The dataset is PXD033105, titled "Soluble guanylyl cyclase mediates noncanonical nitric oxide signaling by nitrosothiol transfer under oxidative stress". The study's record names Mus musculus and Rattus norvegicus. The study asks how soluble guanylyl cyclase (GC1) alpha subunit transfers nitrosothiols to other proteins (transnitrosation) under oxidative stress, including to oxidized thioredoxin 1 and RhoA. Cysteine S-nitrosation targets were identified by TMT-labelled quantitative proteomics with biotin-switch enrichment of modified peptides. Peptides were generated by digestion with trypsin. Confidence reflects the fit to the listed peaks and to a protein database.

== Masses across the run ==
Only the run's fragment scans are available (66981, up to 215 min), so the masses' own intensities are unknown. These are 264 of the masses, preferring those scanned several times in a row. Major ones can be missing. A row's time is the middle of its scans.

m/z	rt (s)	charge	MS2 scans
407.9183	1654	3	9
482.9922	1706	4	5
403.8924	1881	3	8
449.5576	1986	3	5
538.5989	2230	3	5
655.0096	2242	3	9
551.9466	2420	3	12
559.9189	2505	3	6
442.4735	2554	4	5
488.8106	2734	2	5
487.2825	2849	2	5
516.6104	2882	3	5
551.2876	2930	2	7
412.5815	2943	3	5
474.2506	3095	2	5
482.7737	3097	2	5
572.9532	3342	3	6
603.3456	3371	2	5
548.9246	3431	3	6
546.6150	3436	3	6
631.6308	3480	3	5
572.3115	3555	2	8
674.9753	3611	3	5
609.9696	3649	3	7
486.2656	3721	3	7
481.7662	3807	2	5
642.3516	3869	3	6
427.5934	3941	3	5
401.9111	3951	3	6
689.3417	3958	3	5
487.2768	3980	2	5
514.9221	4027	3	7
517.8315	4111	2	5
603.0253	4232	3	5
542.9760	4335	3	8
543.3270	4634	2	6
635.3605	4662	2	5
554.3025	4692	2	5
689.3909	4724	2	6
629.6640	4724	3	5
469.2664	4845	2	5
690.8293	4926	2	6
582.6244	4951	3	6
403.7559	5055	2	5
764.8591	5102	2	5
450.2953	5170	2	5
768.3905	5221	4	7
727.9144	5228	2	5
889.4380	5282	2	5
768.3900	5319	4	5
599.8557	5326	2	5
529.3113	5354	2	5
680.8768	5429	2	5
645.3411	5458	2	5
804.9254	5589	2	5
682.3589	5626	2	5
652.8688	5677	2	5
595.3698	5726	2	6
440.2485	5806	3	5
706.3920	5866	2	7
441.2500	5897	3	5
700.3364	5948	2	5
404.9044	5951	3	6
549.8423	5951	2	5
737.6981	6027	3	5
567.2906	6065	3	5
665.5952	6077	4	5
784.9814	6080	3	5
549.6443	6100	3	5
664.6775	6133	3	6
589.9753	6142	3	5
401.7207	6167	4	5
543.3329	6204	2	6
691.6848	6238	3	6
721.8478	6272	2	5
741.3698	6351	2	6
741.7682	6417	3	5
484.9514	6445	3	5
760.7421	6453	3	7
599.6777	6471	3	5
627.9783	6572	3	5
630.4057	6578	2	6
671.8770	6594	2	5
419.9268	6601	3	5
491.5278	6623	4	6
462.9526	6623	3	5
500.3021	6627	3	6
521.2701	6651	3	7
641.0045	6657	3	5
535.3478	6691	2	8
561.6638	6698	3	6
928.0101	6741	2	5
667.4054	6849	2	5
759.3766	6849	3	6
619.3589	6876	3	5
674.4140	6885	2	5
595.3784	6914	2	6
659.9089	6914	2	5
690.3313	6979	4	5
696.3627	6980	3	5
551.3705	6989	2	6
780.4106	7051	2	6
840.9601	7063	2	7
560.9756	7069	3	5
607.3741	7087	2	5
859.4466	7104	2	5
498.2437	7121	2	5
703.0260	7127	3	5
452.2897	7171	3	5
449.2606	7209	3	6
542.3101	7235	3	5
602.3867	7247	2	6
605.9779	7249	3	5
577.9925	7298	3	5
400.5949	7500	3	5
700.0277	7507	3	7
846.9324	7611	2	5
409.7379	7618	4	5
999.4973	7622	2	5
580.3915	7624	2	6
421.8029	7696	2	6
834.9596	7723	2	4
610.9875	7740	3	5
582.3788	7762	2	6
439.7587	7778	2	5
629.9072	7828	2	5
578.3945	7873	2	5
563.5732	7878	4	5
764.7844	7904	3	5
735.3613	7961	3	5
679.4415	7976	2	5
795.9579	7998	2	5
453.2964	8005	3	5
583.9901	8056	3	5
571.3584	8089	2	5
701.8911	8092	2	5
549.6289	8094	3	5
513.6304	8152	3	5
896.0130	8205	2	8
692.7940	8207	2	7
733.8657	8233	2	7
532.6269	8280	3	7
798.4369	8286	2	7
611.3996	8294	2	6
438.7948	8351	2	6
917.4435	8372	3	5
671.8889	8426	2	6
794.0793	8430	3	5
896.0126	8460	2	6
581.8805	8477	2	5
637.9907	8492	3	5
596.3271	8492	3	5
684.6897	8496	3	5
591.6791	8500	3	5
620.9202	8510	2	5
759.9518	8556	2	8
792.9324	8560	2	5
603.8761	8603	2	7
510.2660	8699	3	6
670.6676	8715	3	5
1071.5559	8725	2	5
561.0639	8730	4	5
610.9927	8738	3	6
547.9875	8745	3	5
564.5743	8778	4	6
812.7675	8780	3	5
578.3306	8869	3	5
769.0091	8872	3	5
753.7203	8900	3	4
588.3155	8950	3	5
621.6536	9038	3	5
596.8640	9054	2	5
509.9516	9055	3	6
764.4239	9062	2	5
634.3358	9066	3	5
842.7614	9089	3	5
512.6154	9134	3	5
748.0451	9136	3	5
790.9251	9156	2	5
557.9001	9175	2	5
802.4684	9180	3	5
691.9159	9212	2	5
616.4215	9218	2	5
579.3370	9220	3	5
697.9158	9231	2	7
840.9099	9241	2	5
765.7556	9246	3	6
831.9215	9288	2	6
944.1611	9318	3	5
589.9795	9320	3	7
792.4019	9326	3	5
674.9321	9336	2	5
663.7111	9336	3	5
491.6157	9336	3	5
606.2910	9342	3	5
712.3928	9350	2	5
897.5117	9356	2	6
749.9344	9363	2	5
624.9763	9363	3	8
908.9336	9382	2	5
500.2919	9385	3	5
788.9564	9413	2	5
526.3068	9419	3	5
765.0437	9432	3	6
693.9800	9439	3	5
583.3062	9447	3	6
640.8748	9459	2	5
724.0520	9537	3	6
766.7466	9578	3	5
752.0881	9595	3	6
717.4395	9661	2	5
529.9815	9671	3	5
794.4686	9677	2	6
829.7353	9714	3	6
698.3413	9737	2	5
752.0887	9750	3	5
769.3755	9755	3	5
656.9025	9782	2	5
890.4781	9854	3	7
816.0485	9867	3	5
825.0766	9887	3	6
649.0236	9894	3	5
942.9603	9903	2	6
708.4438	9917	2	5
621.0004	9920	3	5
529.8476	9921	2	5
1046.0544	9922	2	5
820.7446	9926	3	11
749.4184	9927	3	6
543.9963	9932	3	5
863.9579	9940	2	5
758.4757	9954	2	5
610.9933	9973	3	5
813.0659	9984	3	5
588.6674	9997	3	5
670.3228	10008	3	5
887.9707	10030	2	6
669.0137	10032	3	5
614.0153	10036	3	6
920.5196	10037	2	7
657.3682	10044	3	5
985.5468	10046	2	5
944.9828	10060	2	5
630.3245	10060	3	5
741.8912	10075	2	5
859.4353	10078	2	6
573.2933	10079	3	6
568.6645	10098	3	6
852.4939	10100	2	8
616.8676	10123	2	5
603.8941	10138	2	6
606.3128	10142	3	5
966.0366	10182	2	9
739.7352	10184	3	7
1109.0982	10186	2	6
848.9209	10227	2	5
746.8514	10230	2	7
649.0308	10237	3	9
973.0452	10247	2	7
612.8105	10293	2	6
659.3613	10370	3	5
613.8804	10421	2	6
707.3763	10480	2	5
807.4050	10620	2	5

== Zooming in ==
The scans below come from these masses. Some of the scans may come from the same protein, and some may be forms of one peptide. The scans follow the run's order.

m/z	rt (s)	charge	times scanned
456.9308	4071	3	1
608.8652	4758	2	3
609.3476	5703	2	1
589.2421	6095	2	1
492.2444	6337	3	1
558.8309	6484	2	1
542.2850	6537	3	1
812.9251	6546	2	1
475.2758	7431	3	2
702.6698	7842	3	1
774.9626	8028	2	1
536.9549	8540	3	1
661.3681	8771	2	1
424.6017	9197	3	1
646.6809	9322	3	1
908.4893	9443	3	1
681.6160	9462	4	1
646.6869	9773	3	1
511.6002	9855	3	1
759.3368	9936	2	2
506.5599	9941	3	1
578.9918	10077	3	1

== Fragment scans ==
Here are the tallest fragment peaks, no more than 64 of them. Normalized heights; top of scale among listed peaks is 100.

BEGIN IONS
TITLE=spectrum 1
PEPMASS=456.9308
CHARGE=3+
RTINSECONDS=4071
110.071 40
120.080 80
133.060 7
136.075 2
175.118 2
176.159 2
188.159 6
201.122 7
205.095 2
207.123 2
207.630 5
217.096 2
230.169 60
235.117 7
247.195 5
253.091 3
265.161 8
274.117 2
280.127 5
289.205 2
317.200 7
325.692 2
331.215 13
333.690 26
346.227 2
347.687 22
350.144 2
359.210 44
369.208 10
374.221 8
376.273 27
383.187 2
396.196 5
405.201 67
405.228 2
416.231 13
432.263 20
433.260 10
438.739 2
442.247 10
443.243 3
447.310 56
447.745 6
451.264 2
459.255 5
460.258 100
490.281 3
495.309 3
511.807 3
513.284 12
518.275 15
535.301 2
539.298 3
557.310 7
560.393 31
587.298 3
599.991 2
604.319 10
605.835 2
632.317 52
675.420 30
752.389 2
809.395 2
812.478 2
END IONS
Hits:
* (+229.16)-ETPHDIAK(+229.16), 99%
Peaks accounted for: 110.071 imm(H); 207.123 int(PH-CO); 230.169 whole tag; 235.117 int(PH); 253.091 int(HD); 331.215 a1+; 347.687 b4++; 350.144 int(PHD); 359.210 b1+; 376.273 y1+; 396.196 b5-H2O++; 405.201 b5++; 432.263 a2+; 442.247 b2-H2O+; 447.310 y2+; 460.258 b2+; 539.298 b3-H2O+; 557.310 b3+; 560.393 y3+; 675.420 y4+; 809.395 b5+; 812.478 y5+

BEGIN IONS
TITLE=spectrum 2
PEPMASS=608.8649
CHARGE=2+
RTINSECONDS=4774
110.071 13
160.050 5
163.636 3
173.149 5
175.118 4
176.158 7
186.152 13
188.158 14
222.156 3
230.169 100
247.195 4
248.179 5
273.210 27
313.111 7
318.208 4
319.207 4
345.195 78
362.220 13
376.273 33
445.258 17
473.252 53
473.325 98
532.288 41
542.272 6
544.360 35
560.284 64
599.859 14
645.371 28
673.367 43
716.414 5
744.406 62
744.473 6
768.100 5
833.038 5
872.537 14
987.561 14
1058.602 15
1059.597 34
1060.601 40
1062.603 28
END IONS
Hits:
* (+229.16)-DQSIAPK(+229.16), 99%
Peaks accounted for: 230.169 whole tag; 345.195 b1+; 376.273 y1+; 445.258 a2+; 473.252 b2+; 473.325 y2+; 532.288 a3+; 542.272 b3-H2O+; 544.360 y3+; 560.284 b3+; 599.859 precursor-H2O++; 645.371 a4+; 673.367 b4+; 716.414 a5+; 744.406 b5+; 744.473 y5+; 872.537 y6+

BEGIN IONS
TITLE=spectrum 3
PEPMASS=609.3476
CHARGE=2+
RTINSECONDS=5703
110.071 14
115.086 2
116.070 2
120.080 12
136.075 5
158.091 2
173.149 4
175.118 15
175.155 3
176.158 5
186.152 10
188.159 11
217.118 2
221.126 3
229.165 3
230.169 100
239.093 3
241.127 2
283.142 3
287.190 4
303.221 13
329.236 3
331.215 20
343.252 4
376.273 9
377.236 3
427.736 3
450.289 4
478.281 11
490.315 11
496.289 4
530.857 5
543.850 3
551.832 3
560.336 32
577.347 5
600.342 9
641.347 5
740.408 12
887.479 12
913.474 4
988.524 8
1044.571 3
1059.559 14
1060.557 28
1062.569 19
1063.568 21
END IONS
Hits:
* (+229.16)-TFNPPTRR, 30%
* (+229.16)-FYSLFRR, 5%
Peaks accounted for (top candidate): 120.080 imm(F); 158.091 y1-NH3+; 175.118 y1+; 230.169 whole tag; 303.221 a1+; 331.215 b1+; 450.289 a2+; 478.281 b2+; 600.342 precursor-H2O++; 740.408 y6+; 887.479 b6+

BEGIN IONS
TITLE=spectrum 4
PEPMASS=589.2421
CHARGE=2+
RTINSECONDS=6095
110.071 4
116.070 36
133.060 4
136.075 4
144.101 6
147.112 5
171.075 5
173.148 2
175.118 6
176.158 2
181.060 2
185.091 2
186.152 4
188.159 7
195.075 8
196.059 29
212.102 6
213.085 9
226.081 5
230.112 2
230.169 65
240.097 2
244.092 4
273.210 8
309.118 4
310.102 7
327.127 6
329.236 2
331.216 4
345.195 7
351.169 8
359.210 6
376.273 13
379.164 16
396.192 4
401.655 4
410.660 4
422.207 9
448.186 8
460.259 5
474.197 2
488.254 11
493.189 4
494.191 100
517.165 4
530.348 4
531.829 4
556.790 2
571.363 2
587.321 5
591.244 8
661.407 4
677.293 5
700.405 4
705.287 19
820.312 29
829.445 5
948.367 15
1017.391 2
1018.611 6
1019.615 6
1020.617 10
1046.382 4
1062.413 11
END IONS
Hits:
* (+229.16)-C(+45.99)DPNDQNP, 99%
Peaks accounted for: 116.070 y1+; 212.102 y2-H2O+; 213.085 y2-NH3+; 230.112 y2+; 230.169 whole tag; 244.092 int(DQ); 327.127 int(DPN); 351.169 a1+; 379.164 b1+; 494.191 b2+; 591.244 b3+; 677.293 a4+; 705.287 b4+; 820.312 b5+; 948.367 b6+; 1062.413 b7+

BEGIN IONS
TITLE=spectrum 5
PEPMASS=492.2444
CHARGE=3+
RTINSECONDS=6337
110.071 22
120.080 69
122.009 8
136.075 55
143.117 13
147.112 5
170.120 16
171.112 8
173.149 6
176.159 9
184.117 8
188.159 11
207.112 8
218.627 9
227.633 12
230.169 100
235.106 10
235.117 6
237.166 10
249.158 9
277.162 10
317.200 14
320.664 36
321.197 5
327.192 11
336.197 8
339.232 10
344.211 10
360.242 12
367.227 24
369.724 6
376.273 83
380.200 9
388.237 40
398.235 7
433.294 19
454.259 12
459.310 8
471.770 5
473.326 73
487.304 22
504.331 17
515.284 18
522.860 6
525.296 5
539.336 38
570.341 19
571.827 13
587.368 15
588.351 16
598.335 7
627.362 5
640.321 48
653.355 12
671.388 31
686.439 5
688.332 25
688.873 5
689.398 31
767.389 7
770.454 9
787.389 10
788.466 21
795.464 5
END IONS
Hits:
* (+229.16)-HSADFC(+45.99)YK(+229.16), 99%
Peaks accounted for: 110.071 imm(H); 120.080 imm(F); 136.075 imm(Y); 184.117 b1++; 218.627 b2-H2O++; 227.633 b2++; 230.169 whole tag; 320.664 b4++; 339.232 a1+; 367.227 b1+; 376.273 y1+; 454.259 b2+; 525.296 b3+; 539.336 y2+; 640.321 b4+; 688.332 y3+; 787.389 b5+
Likely interfering peptide: (+229.16)-SAVTTVVNPK(+229.16), 3+, precursor 491.97. Ions: 388.237 b2+; 473.326 y2+; 487.304 b3+; 587.368 y3+; 588.351 b4+; 686.439 y4+; 689.398 b5+; 788.466 b6+

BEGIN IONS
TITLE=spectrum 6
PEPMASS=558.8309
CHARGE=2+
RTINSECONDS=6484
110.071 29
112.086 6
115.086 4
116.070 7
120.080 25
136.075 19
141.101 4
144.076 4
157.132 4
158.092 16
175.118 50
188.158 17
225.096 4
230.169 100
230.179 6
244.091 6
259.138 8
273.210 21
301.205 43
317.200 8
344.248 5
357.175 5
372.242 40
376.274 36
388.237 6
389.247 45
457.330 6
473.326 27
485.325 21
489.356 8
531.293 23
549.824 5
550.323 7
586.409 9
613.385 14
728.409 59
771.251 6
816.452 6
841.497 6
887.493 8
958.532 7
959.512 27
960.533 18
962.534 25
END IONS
Hits:
* (+229.16)-AALQDLTR, 99%
Peaks accounted for: 112.086 imm(R-NH3); 158.092 y1-NH3+; 175.118 y1+; 230.169 whole tag; 244.091 int(QD); 259.138 y2-NH3+; 273.210 a1+; 301.205 b1+; 344.248 a2+; 357.175 int(LQD); 372.242 b2+; 389.247 y3+; 457.330 a3+; 485.325 b3+; 549.824 precursor-H2O++; 550.323 precursor-H2O++ isotope; 613.385 b4+; 728.409 b5+; 816.452 y7+; 841.497 b6+

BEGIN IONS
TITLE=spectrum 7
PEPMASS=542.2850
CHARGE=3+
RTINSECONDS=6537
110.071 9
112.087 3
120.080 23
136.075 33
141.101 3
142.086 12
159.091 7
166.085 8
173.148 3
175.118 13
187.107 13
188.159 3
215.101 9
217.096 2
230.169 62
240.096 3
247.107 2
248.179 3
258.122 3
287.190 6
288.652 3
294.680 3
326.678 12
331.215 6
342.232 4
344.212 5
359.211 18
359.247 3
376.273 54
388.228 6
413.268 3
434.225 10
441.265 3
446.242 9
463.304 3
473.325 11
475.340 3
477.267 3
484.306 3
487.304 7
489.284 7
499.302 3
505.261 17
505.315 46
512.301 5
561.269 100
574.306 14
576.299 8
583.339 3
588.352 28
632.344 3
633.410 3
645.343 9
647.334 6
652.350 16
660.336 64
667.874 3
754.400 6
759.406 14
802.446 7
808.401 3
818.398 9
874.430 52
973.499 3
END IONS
Hits:
* (+229.16)-ESDVVDVM(+15.99)EK(+229.16), 99%
Peaks accounted for: 187.107 int(DV-CO); 215.101 int(DV); 230.169 whole tag; 247.107 int(VM(+15.99)); 294.680 y3-CH4SO++; 326.678 y3++; 331.215 a1+; 359.211 b1+; 359.247 y1-NH3+; 376.273 y1+; 446.242 b2+; 487.304 y2-H2O+; 505.315 y2+; 561.269 b3+; 588.352 y3-CH4SO+; 632.344 a4+; 652.350 y3+; 660.336 b4+; 759.406 b5+; 802.446 y5-CH4SO+; 874.430 b6+; 973.499 b7+

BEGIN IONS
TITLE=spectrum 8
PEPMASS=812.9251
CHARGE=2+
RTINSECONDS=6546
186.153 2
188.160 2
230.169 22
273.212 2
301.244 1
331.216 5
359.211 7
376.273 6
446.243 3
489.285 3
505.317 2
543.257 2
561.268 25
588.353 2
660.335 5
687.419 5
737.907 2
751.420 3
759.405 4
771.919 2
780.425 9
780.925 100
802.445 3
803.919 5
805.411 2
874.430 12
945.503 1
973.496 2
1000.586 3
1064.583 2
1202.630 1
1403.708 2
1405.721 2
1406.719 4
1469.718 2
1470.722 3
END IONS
The same neutral mass as scan 7, at another charge and at about the same time. Shared peaks include scan 7's b2+, b3+, b4+, b5+, b6+, b7+, y1+ and y2+.
Hits:
* (+229.16)-ESDVVDVM(+15.99)EK(+229.16), 99%
Peaks accounted for: 230.169 whole tag; 331.216 a1+; 359.211 b1+; 376.273 y1+; 446.243 b2+; 505.317 y2+; 543.257 b3-H2O+; 561.268 b3+; 588.353 y3-CH4SO+; 660.335 b4+; 687.419 y4-CH4SO+; 751.420 y4+; 759.405 b5+; 780.925 precursor-CH4SO++; 802.445 y5-CH4SO+; 803.919 precursor-H2O++; 874.430 b6+; 945.503 a7+; 973.496 b7+; 1000.586 y7-CH4SO+; 1064.583 y7+

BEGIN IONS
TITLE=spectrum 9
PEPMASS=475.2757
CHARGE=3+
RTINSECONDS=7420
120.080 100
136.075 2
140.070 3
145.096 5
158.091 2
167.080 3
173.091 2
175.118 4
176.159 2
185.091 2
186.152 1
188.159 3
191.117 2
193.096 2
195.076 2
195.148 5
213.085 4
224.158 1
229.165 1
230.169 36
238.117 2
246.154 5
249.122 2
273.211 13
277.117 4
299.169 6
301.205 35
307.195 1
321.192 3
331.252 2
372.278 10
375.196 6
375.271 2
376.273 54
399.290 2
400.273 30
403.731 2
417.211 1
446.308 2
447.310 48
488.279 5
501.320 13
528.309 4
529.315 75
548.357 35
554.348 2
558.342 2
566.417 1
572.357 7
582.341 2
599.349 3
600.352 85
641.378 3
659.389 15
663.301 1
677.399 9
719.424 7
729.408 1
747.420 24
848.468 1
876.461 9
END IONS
Hits:
* (+229.16)-AVEAFETAK(+229.16), 99%
Peaks accounted for: 120.080 imm(F); 145.096 int(TA-CO); 173.091 int(TA); 224.158 y2++; 230.169 whole tag; 249.122 int(FE-CO); 273.211 a1+; 277.117 int(FE); 301.205 b1+; 372.278 a2+; 376.273 y1+; 400.273 b2+; 403.731 y5-H2O++; 447.310 y2+; 501.320 a3+; 529.315 b3+; 548.357 y3+; 572.357 a4+; 582.341 b4-H2O+; 600.352 b4+; 659.389 y4-H2O+; 677.399 y4+; 719.424 a5+; 729.408 b5-H2O+; 747.420 b5+; 848.468 a6+; 876.461 b6+

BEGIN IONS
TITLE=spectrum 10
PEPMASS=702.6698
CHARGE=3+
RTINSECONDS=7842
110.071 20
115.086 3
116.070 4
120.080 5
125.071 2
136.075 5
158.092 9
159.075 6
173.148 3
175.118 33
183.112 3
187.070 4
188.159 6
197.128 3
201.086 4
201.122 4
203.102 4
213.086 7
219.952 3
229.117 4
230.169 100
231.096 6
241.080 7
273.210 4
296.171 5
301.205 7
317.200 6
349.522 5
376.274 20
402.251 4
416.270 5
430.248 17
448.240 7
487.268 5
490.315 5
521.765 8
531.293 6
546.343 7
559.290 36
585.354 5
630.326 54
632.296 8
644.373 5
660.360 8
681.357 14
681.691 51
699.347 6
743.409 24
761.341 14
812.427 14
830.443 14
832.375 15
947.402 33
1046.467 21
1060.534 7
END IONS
Hits:
* (+229.16)-AEEALSTEVDAEEEQAR, 99%
Peaks accounted for: 158.092 y1-NH3+; 159.075 int(DA-CO); 175.118 y1+; 183.112 int(LS-H2O); 187.070 int(DA); 201.086 int(EA); 201.122 int(LS); 203.102 int(TE-CO); 213.086 int(TE-H2O); 229.117 int(EV); 230.169 whole tag; 231.096 int(TE); 273.210 a1+; 301.205 b1+; 402.251 a2+; 430.248 b2+; 531.293 a3+; 559.290 b3+; 630.326 b4+; 632.296 y5+; 743.409 b5+; 761.341 y6+; 812.427 b6-H2O+; 830.443 b6+; 832.375 y7+; 947.402 y8+; 1046.467 y9+; 1060.534 b8+

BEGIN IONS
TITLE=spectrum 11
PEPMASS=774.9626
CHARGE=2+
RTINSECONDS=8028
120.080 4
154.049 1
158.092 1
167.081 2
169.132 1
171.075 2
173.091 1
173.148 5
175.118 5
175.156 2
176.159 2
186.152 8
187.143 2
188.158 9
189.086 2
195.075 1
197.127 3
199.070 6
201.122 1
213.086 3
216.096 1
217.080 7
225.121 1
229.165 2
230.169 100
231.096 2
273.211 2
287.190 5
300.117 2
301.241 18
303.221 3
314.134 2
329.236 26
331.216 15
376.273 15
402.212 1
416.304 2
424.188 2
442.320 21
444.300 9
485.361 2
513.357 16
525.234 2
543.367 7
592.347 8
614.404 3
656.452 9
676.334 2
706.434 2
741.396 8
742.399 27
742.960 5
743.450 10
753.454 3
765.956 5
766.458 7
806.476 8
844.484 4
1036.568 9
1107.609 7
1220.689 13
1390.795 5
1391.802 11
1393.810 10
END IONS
Hits:
* (+229.16)-VLATETLSEK(+229.16), 99%
Peaks accounted for: 230.169 whole tag; 301.241 a1+; 329.236 b1+; 376.273 y1+; 442.320 b2+; 485.361 a3+; 513.357 b3+; 592.347 y3+; 614.404 b4+; 743.450 b5+; 765.956 precursor-H2O++; 766.458 precursor-NH3++; 806.476 y5+; 844.484 b6+; 1036.568 y7+; 1107.609 y8+; 1220.689 y9+

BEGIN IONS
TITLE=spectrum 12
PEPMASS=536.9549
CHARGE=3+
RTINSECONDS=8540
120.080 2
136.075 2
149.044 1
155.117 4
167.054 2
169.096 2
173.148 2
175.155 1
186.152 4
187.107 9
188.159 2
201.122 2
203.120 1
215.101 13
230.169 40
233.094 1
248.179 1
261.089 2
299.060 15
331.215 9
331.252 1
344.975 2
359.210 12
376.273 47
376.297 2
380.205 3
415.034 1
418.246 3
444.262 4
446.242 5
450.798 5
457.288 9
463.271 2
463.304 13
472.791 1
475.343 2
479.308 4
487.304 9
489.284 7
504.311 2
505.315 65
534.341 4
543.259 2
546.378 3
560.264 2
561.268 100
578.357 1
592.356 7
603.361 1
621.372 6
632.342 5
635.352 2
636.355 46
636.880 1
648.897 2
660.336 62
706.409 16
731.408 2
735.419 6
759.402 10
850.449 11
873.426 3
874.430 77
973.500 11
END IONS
Compared with scan 7, this peptide measures about 15.99 Da lighter. Recurring here: that scan's b2+, b3+, b4+, b5+, b6+, b7+, y1+ and y2+. Moved by the same mass: that scan's y3+ to 636.355.
Hits:
* (+229.16)-ESDVVDVMEK(+229.16), 99%
Peaks accounted for: 187.107 int(DV-CO); 215.101 int(DV); 230.169 whole tag; 233.094 int(ME-CO); 261.089 int(ME); 331.215 a1+; 359.210 b1+; 376.273 y1+; 418.246 a2+; 446.242 b2+; 487.304 y2-H2O+; 505.315 y2+; 543.259 b3-H2O+; 561.268 b3+; 632.342 a4+; 636.355 y3+; 660.336 b4+; 731.408 a5+; 735.419 y4+; 759.402 b5+; 850.449 y5+; 874.430 b6+; 973.500 b7+

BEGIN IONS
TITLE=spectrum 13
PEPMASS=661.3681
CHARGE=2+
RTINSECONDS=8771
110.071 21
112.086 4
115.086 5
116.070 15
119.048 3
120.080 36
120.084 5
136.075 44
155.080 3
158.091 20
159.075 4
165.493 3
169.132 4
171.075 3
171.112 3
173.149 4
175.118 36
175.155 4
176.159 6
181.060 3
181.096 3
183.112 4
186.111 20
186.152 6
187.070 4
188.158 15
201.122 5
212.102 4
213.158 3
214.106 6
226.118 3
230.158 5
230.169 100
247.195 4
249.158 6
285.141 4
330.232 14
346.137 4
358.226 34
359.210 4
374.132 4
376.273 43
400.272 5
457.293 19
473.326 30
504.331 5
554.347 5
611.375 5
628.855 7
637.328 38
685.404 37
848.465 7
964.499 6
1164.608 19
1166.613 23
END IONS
Hits:
* (+229.16)-QVLDYLGER, 95%
Peaks accounted for: 112.086 imm(R-NH3); 136.075 imm(Y); 158.091 y1-NH3+; 175.118 y1+; 230.169 whole tag; 330.232 a1+; 358.226 b1+; 457.293 b2+; 637.328 y5+; 685.404 b4+; 848.465 b5+; 964.499 y8+

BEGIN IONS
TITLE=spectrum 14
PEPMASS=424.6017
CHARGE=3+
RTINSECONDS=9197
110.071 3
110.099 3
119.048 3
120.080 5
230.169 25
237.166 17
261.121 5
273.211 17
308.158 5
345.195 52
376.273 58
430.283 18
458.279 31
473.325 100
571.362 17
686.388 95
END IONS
Hits:
* (+229.16)-DIIDIPK(+229.16), 99%
Peaks accounted for: 230.169 whole tag; 237.166 y2++; 345.195 b1+; 376.273 y1+; 430.283 a2+; 458.279 b2+; 473.325 y2+; 571.362 b3+; 686.388 b4+

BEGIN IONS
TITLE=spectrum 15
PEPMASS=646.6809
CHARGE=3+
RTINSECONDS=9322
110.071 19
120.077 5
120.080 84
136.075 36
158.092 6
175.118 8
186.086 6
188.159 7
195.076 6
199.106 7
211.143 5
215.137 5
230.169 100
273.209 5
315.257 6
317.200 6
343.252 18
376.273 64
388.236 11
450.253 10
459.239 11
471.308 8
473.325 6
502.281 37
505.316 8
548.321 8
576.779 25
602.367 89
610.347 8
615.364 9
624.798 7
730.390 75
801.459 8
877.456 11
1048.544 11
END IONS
Hits:
* (+229.16)-SANIDFQM(+15.99)ALPEK(+229.16), 99%
Peaks accounted for: 120.080 imm(F); 158.092 int(AN-CO); 186.086 int(AN); 211.143 int(LP); 230.169 whole tag; 317.200 b1+; 376.273 y1+; 388.236 b2+; 502.281 b3+; 505.316 y2+; 602.367 y3+; 615.364 b4+; 730.390 b5+; 877.456 b6+

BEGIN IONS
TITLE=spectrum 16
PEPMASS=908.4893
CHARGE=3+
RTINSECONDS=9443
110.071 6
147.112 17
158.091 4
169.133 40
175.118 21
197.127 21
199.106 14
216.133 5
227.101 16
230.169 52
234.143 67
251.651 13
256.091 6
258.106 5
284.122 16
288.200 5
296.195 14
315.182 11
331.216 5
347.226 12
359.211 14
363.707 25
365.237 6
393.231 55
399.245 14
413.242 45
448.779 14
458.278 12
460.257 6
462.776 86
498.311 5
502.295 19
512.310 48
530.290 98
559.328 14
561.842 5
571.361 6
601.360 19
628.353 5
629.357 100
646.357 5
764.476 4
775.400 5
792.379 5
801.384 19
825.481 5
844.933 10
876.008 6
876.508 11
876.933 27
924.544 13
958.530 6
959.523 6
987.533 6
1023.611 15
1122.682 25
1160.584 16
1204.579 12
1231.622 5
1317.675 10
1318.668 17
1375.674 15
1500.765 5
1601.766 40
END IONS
Hits:
* (+229.16)-YHVPVVVVPEGSASDTQEQAILR, 99%
Peaks accounted for: 110.071 imm(H); 158.091 y1-NH3+; 169.133 int(VP-CO); 175.118 y1+; 197.127 int(VP); 199.106 int(PE-CO); 227.101 int(PE); 230.169 whole tag; 258.106 int(QE); 284.122 int(PEG); 288.200 y2+; 296.195 int(VPV); 315.182 b3++; 363.707 b4++; 365.237 a1+; 393.231 b1+; 413.242 b5++; 462.776 b6++; 502.295 a2+; 512.310 b7++; 530.290 b2+; 561.842 b8++; 601.360 a3+; 629.357 b3+; 792.379 y15-H2O++; 801.384 y15++; 825.481 b5+; 924.544 b6+; 958.530 y8+; 1023.611 b7+; 1122.682 b8+; 1160.584 y10+; 1231.622 y11+; 1375.674 y13+; 1601.766 y15+

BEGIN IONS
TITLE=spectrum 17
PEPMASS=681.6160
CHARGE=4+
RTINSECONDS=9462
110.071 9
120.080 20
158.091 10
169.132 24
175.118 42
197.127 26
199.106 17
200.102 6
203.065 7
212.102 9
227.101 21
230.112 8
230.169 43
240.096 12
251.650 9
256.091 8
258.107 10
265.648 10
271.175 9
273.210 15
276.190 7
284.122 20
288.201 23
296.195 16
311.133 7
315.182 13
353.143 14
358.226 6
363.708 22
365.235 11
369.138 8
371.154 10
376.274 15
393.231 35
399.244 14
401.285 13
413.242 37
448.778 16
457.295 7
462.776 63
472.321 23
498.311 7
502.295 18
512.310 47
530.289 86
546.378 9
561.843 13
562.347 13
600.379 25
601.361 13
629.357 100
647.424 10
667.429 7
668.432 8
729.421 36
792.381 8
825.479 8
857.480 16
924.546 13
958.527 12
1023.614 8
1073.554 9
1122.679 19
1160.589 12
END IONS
Same neutral mass as scan 16, in a different charge state and at about the same time. Shared peaks include scan 16's b7+, b7++, b8+, b8++, y1+, y2+, y8+ and y10+.
Hits:
* (+229.16)-YHVPVVVVPEGSASDTQEQAILR, 99%
Peaks accounted for: 110.071 imm(H); 158.091 y1-NH3+; 169.132 int(VP-CO); 175.118 y1+; 197.127 int(VP); 199.106 int(PE-CO); 200.102 int(QA); 203.065 int(SD); 212.102 int(TQ-H2O); 227.101 int(PE); 230.112 int(TQ); 230.169 whole tag; 240.096 int(QE-H2O); 258.107 int(QE); 265.648 b2++; 271.175 y2-NH3+; 284.122 int(PEG); 288.201 y2+; 296.195 int(VPV); 315.182 b3++; 363.708 b4++; 365.235 a1+; 371.154 int(PEGS); 393.231 b1+; 401.285 y3+; 413.242 b5++; 462.776 b6++; 472.321 y4+; 502.295 a2+; 512.310 b7++; 530.289 b2+; 561.843 b8++; 562.347 b8++ isotope; 600.379 y5+; 601.361 a3+; 629.357 b3+; 729.421 y6+; 792.381 y15-H2O++; 825.479 b5+; 857.480 y7+; 924.546 b6+; 958.527 y8+; 1023.614 b7+; 1073.554 y9+; 1122.679 b8+; 1160.589 y10+

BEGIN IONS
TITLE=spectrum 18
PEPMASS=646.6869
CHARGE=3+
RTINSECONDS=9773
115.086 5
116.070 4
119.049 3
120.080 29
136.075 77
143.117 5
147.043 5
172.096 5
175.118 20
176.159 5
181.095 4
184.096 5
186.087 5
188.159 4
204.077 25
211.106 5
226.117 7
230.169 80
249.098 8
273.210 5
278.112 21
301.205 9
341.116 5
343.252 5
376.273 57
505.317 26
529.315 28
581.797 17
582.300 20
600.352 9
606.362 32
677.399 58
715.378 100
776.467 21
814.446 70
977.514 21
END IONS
Hits:
* (+229.16)-ALDADVYNAVATEK(+229.16), 99%
Peaks accounted for: 136.075 imm(Y); 186.087 int(NA); 230.169 whole tag; 273.210 a1+; 278.112 int(YN); 301.205 b1+; 376.273 y1+; 505.317 y2+; 529.315 b3+; 600.352 b4+; 606.362 y3+; 677.399 y4+; 715.378 b5+; 776.467 y5+; 814.446 b6+; 977.514 b7+

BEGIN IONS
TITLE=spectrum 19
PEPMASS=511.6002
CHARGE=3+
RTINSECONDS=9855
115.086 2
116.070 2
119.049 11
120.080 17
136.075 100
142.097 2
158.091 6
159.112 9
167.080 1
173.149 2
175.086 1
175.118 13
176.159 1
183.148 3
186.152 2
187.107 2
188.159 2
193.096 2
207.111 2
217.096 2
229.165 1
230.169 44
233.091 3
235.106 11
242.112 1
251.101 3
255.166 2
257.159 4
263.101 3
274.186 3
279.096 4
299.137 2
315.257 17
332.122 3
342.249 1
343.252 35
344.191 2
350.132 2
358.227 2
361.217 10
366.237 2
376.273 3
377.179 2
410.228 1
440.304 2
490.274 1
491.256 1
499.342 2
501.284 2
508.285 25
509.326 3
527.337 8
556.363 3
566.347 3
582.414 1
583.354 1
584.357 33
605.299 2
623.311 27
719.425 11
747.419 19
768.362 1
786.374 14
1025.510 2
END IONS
Hits:
* (+229.16)-LPSGYYDFSVR, 99%
Peaks accounted for: 120.080 imm(F); 136.075 imm(Y); 158.091 y1-NH3+; 159.112 int(SV-CO); 175.118 y1+; 187.107 int(SV); 207.111 int(FS-CO); 217.096 int(FS-H2O); 230.169 whole tag; 235.106 int(FS); 242.112 int(PSG); 251.101 int(YD-CO); 257.159 y2-NH3+; 263.101 int(DF); 274.186 y2+; 279.096 int(YD); 315.257 a1+; 332.122 int(DFS-H2O); 343.252 b1+; 344.191 y3-NH3+; 350.132 int(DFS); 361.217 y3+; 440.304 b2+; 490.274 y4-H2O+; 491.256 y4-NH3+; 499.342 a3+; 508.285 y4+; 509.326 b3-H2O+; 527.337 b3+; 556.363 a4+; 566.347 b4-H2O+; 584.357 b4+; 605.299 y5-H2O+; 623.311 y5+; 719.425 a5+; 747.419 b5+; 768.362 y6-H2O+; 786.374 y6+; 1025.510 b7+

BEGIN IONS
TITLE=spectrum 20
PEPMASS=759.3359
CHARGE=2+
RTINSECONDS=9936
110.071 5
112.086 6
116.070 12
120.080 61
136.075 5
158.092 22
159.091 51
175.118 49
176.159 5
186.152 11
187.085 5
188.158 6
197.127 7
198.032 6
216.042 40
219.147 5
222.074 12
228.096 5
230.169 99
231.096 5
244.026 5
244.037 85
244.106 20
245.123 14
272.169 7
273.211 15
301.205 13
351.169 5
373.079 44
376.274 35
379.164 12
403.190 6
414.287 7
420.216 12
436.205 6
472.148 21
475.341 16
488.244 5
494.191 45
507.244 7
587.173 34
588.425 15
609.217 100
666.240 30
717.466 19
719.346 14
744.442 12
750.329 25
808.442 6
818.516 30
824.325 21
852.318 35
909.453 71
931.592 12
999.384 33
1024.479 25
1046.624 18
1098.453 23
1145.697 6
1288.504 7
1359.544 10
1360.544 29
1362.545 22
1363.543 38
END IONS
Hits:
* (+229.16)-C(+45.99)DDGWFVGTSR, 99%
Peaks accounted for: 112.086 imm(R-NH3); 120.080 imm(F); 158.092 y1-NH3+; 159.091 imm(W); 175.118 y1+; 230.169 whole tag; 244.106 int(GW); 245.123 y2-NH3+; 351.169 a1+; 379.164 b1+; 403.190 y4-NH3+; 420.216 y4+; 494.191 b2+; 609.217 b3+; 666.240 b4+; 750.329 precursor-H2O++; 824.325 a5+; 852.318 b5+; 909.453 y8+; 999.384 b6+; 1024.479 y9+; 1098.453 b7+

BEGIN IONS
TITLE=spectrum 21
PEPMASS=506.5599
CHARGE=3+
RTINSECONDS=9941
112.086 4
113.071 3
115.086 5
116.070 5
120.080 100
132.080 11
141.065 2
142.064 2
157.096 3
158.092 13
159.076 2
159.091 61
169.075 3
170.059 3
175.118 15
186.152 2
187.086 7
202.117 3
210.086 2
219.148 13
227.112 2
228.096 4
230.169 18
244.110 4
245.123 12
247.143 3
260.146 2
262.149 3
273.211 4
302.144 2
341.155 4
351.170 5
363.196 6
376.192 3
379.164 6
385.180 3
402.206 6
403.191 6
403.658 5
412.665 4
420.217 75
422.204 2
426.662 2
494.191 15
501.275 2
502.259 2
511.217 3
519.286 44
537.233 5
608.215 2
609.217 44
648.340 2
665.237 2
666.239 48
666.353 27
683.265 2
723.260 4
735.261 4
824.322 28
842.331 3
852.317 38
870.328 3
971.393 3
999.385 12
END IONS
The same neutral mass as scan 20, at another charge and at about the same time. The peaks in common include scan 20's b1+, b2+, b3+, b4+, b5+, b6+, y1+ and y4+.
Hits:
* (+229.16)-C(+45.99)DDGWFVGTSR, 99%
Peaks accounted for: 112.086 imm(R-NH3); 120.080 imm(F); 141.065 int(GT-H2O); 157.096 int(VG); 158.092 y1-NH3+; 159.076 int(GT); 159.091 imm(W); 175.118 y1+; 219.148 int(FV-CO); 230.169 whole tag; 245.123 y2-NH3+; 247.143 int(FV); 260.146 y5++; 262.149 y2+; 351.170 a1+; 363.196 y3+; 379.164 b1+; 402.206 y4-H2O+; 403.191 y4-NH3+; 420.217 y4+; 494.191 b2+; 501.275 y5-H2O+; 502.259 y5-NH3+; 519.286 y5+; 609.217 b3+; 648.340 y6-H2O+; 666.239 b4+; 666.353 y6+; 824.322 a5+; 852.317 b5+; 971.393 a6+; 999.385 b6+

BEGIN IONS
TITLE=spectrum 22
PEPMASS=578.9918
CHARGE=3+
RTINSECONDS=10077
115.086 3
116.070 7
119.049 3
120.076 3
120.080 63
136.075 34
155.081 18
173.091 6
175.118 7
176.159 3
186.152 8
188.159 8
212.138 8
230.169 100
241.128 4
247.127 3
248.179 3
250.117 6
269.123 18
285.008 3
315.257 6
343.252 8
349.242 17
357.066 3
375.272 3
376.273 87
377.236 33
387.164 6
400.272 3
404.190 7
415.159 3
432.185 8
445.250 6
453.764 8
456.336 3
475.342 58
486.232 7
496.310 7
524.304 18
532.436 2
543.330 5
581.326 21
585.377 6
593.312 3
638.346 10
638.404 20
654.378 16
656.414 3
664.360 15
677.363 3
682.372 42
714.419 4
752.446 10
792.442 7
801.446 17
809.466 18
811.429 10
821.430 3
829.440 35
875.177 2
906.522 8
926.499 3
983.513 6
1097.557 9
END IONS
Hits:
* (+229.16)-FFGTFPGNYVK(+229.16), 99%
Peaks accounted for: 120.080 imm(F); 136.075 imm(Y); 155.081 int(PG); 230.169 whole tag; 269.123 int(PGN); 349.242 a1+; 376.273 y1+; 377.236 b1+; 432.185 int(PGNY); 445.250 y6-NH3++; 453.764 y6++; 475.342 y2+; 496.310 a2+; 524.304 b2+; 581.326 b3+; 638.404 y3+; 654.378 a4+; 664.360 b4-H2O+; 682.372 b4+; 752.446 y4+; 792.442 y5-NH3+; 801.446 a5+; 809.466 y5+; 811.429 b5-H2O+; 829.440 b5+; 906.522 y6+; 926.499 b6+; 983.513 b7+; 1097.557 b8+

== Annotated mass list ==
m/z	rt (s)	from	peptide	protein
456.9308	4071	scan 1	(+229.16)-ETPHDIAK(+229.16)	Sord
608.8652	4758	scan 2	(+229.16)-DQSIAPK(+229.16)	Rpn2
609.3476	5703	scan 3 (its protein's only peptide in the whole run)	(+229.16)-TFNPPTRR (only a guess)	Arhgap5, if the peptide is right (rests on one peptide)
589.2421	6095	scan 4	(+229.16)-C(+45.99)DPNDQNP	Sord
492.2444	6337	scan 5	(+229.16)-HSADFC(+45.99)YK(+229.16)	Sord
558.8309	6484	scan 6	(+229.16)-AALQDLTR	Polr1b
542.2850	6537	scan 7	(+229.16)-ESDVVDVM(+15.99)EK(+229.16)	Sorbs2
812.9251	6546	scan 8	(+229.16)-ESDVVDVM(+15.99)EK(+229.16)	Sorbs2
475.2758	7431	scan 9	(+229.16)-AVEAFETAK(+229.16)	Sord
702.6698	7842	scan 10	(+229.16)-AEEALSTEVDAEEEQAR	Arid4b
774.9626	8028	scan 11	(+229.16)-VLATETLSEK(+229.16)	RNA ligase 1 (Q6AXM9) (or a close relative)
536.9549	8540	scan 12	(+229.16)-ESDVVDVMEK(+229.16)	Sorbs2
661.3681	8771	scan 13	(+229.16)-QVLDYLGER	Polr1b
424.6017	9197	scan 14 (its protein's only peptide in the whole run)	(+229.16)-DIIDIPK(+229.16)	Man2a1 (or a close relative) (rests on one peptide)
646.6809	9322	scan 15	(+229.16)-SANIDFQM(+15.99)ALPEK(+229.16)	Arid4b
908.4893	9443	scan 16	(+229.16)-YHVPVVVVPEGSASDTQEQAILR	Rpn2
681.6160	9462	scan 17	(+229.16)-YHVPVVVVPEGSASDTQEQAILR	Rpn2
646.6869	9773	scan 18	(+229.16)-ALDADVYNAVATEK(+229.16)	RNA ligase 1 (Q6AXM9) (or a close relative)
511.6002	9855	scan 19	(+229.16)-LPSGYYDFSVR	Rpn2
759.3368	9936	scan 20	(+229.16)-C(+45.99)DDGWFVGTSR	Sorbs2 (or a close relative)
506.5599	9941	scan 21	(+229.16)-C(+45.99)DDGWFVGTSR	Sorbs2 (or a close relative)
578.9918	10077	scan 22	(+229.16)-FFGTFPGNYVK(+229.16)	Sorbs2

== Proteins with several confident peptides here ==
- Scans 1, 4, 5 and 9: 4 peptides of Sorbitol dehydrogenase (Sord, P27867, Rattus norvegicus). These scans cover residues 135-142, 227-234, 331-339 and 350-357 of its 357 residues.
- Scans 2, 16, 17 and 19: 3 peptides of Dolichyl-diphosphooligosaccharide--protein glycosyltransferase subunit 2 (Rpn2, P25235, Rattus norvegicus). These scans cover residues 267-289, 341-351 and 386-392 of its 631 residues.
- Scans 6 and 13: 2 peptides of DNA-directed RNA polymerase I subunit RPA2 (Polr1b, O54888, Rattus norvegicus). These scans cover residues 33-40 and 299-307 of its 1135 residues.
- Scans 7, 8, 12, 20, 21 and 22: 3 peptides of Sorbin and SH3 domain-containing protein 2 (Sorbs2, O35413, Rattus norvegicus). These scans cover residues 1160-1180 and 1184-1194 of its 1196 residues. 1 of the peptides could also come from a close relative.
- Scans 10 and 15: 2 peptides of AT-rich interactive domain-containing protein 4B (Arid4b, Q9JKB5, Rattus norvegicus). These scans cover residues 399-411 and 509-525 of its 1228 residues.
- Scans 11 and 18: 2 peptides of RNA ligase 1 (Q6AXM9, Rattus norvegicus). These scans cover residues 34-57 of its 325 residues. Each could also come from a close relative.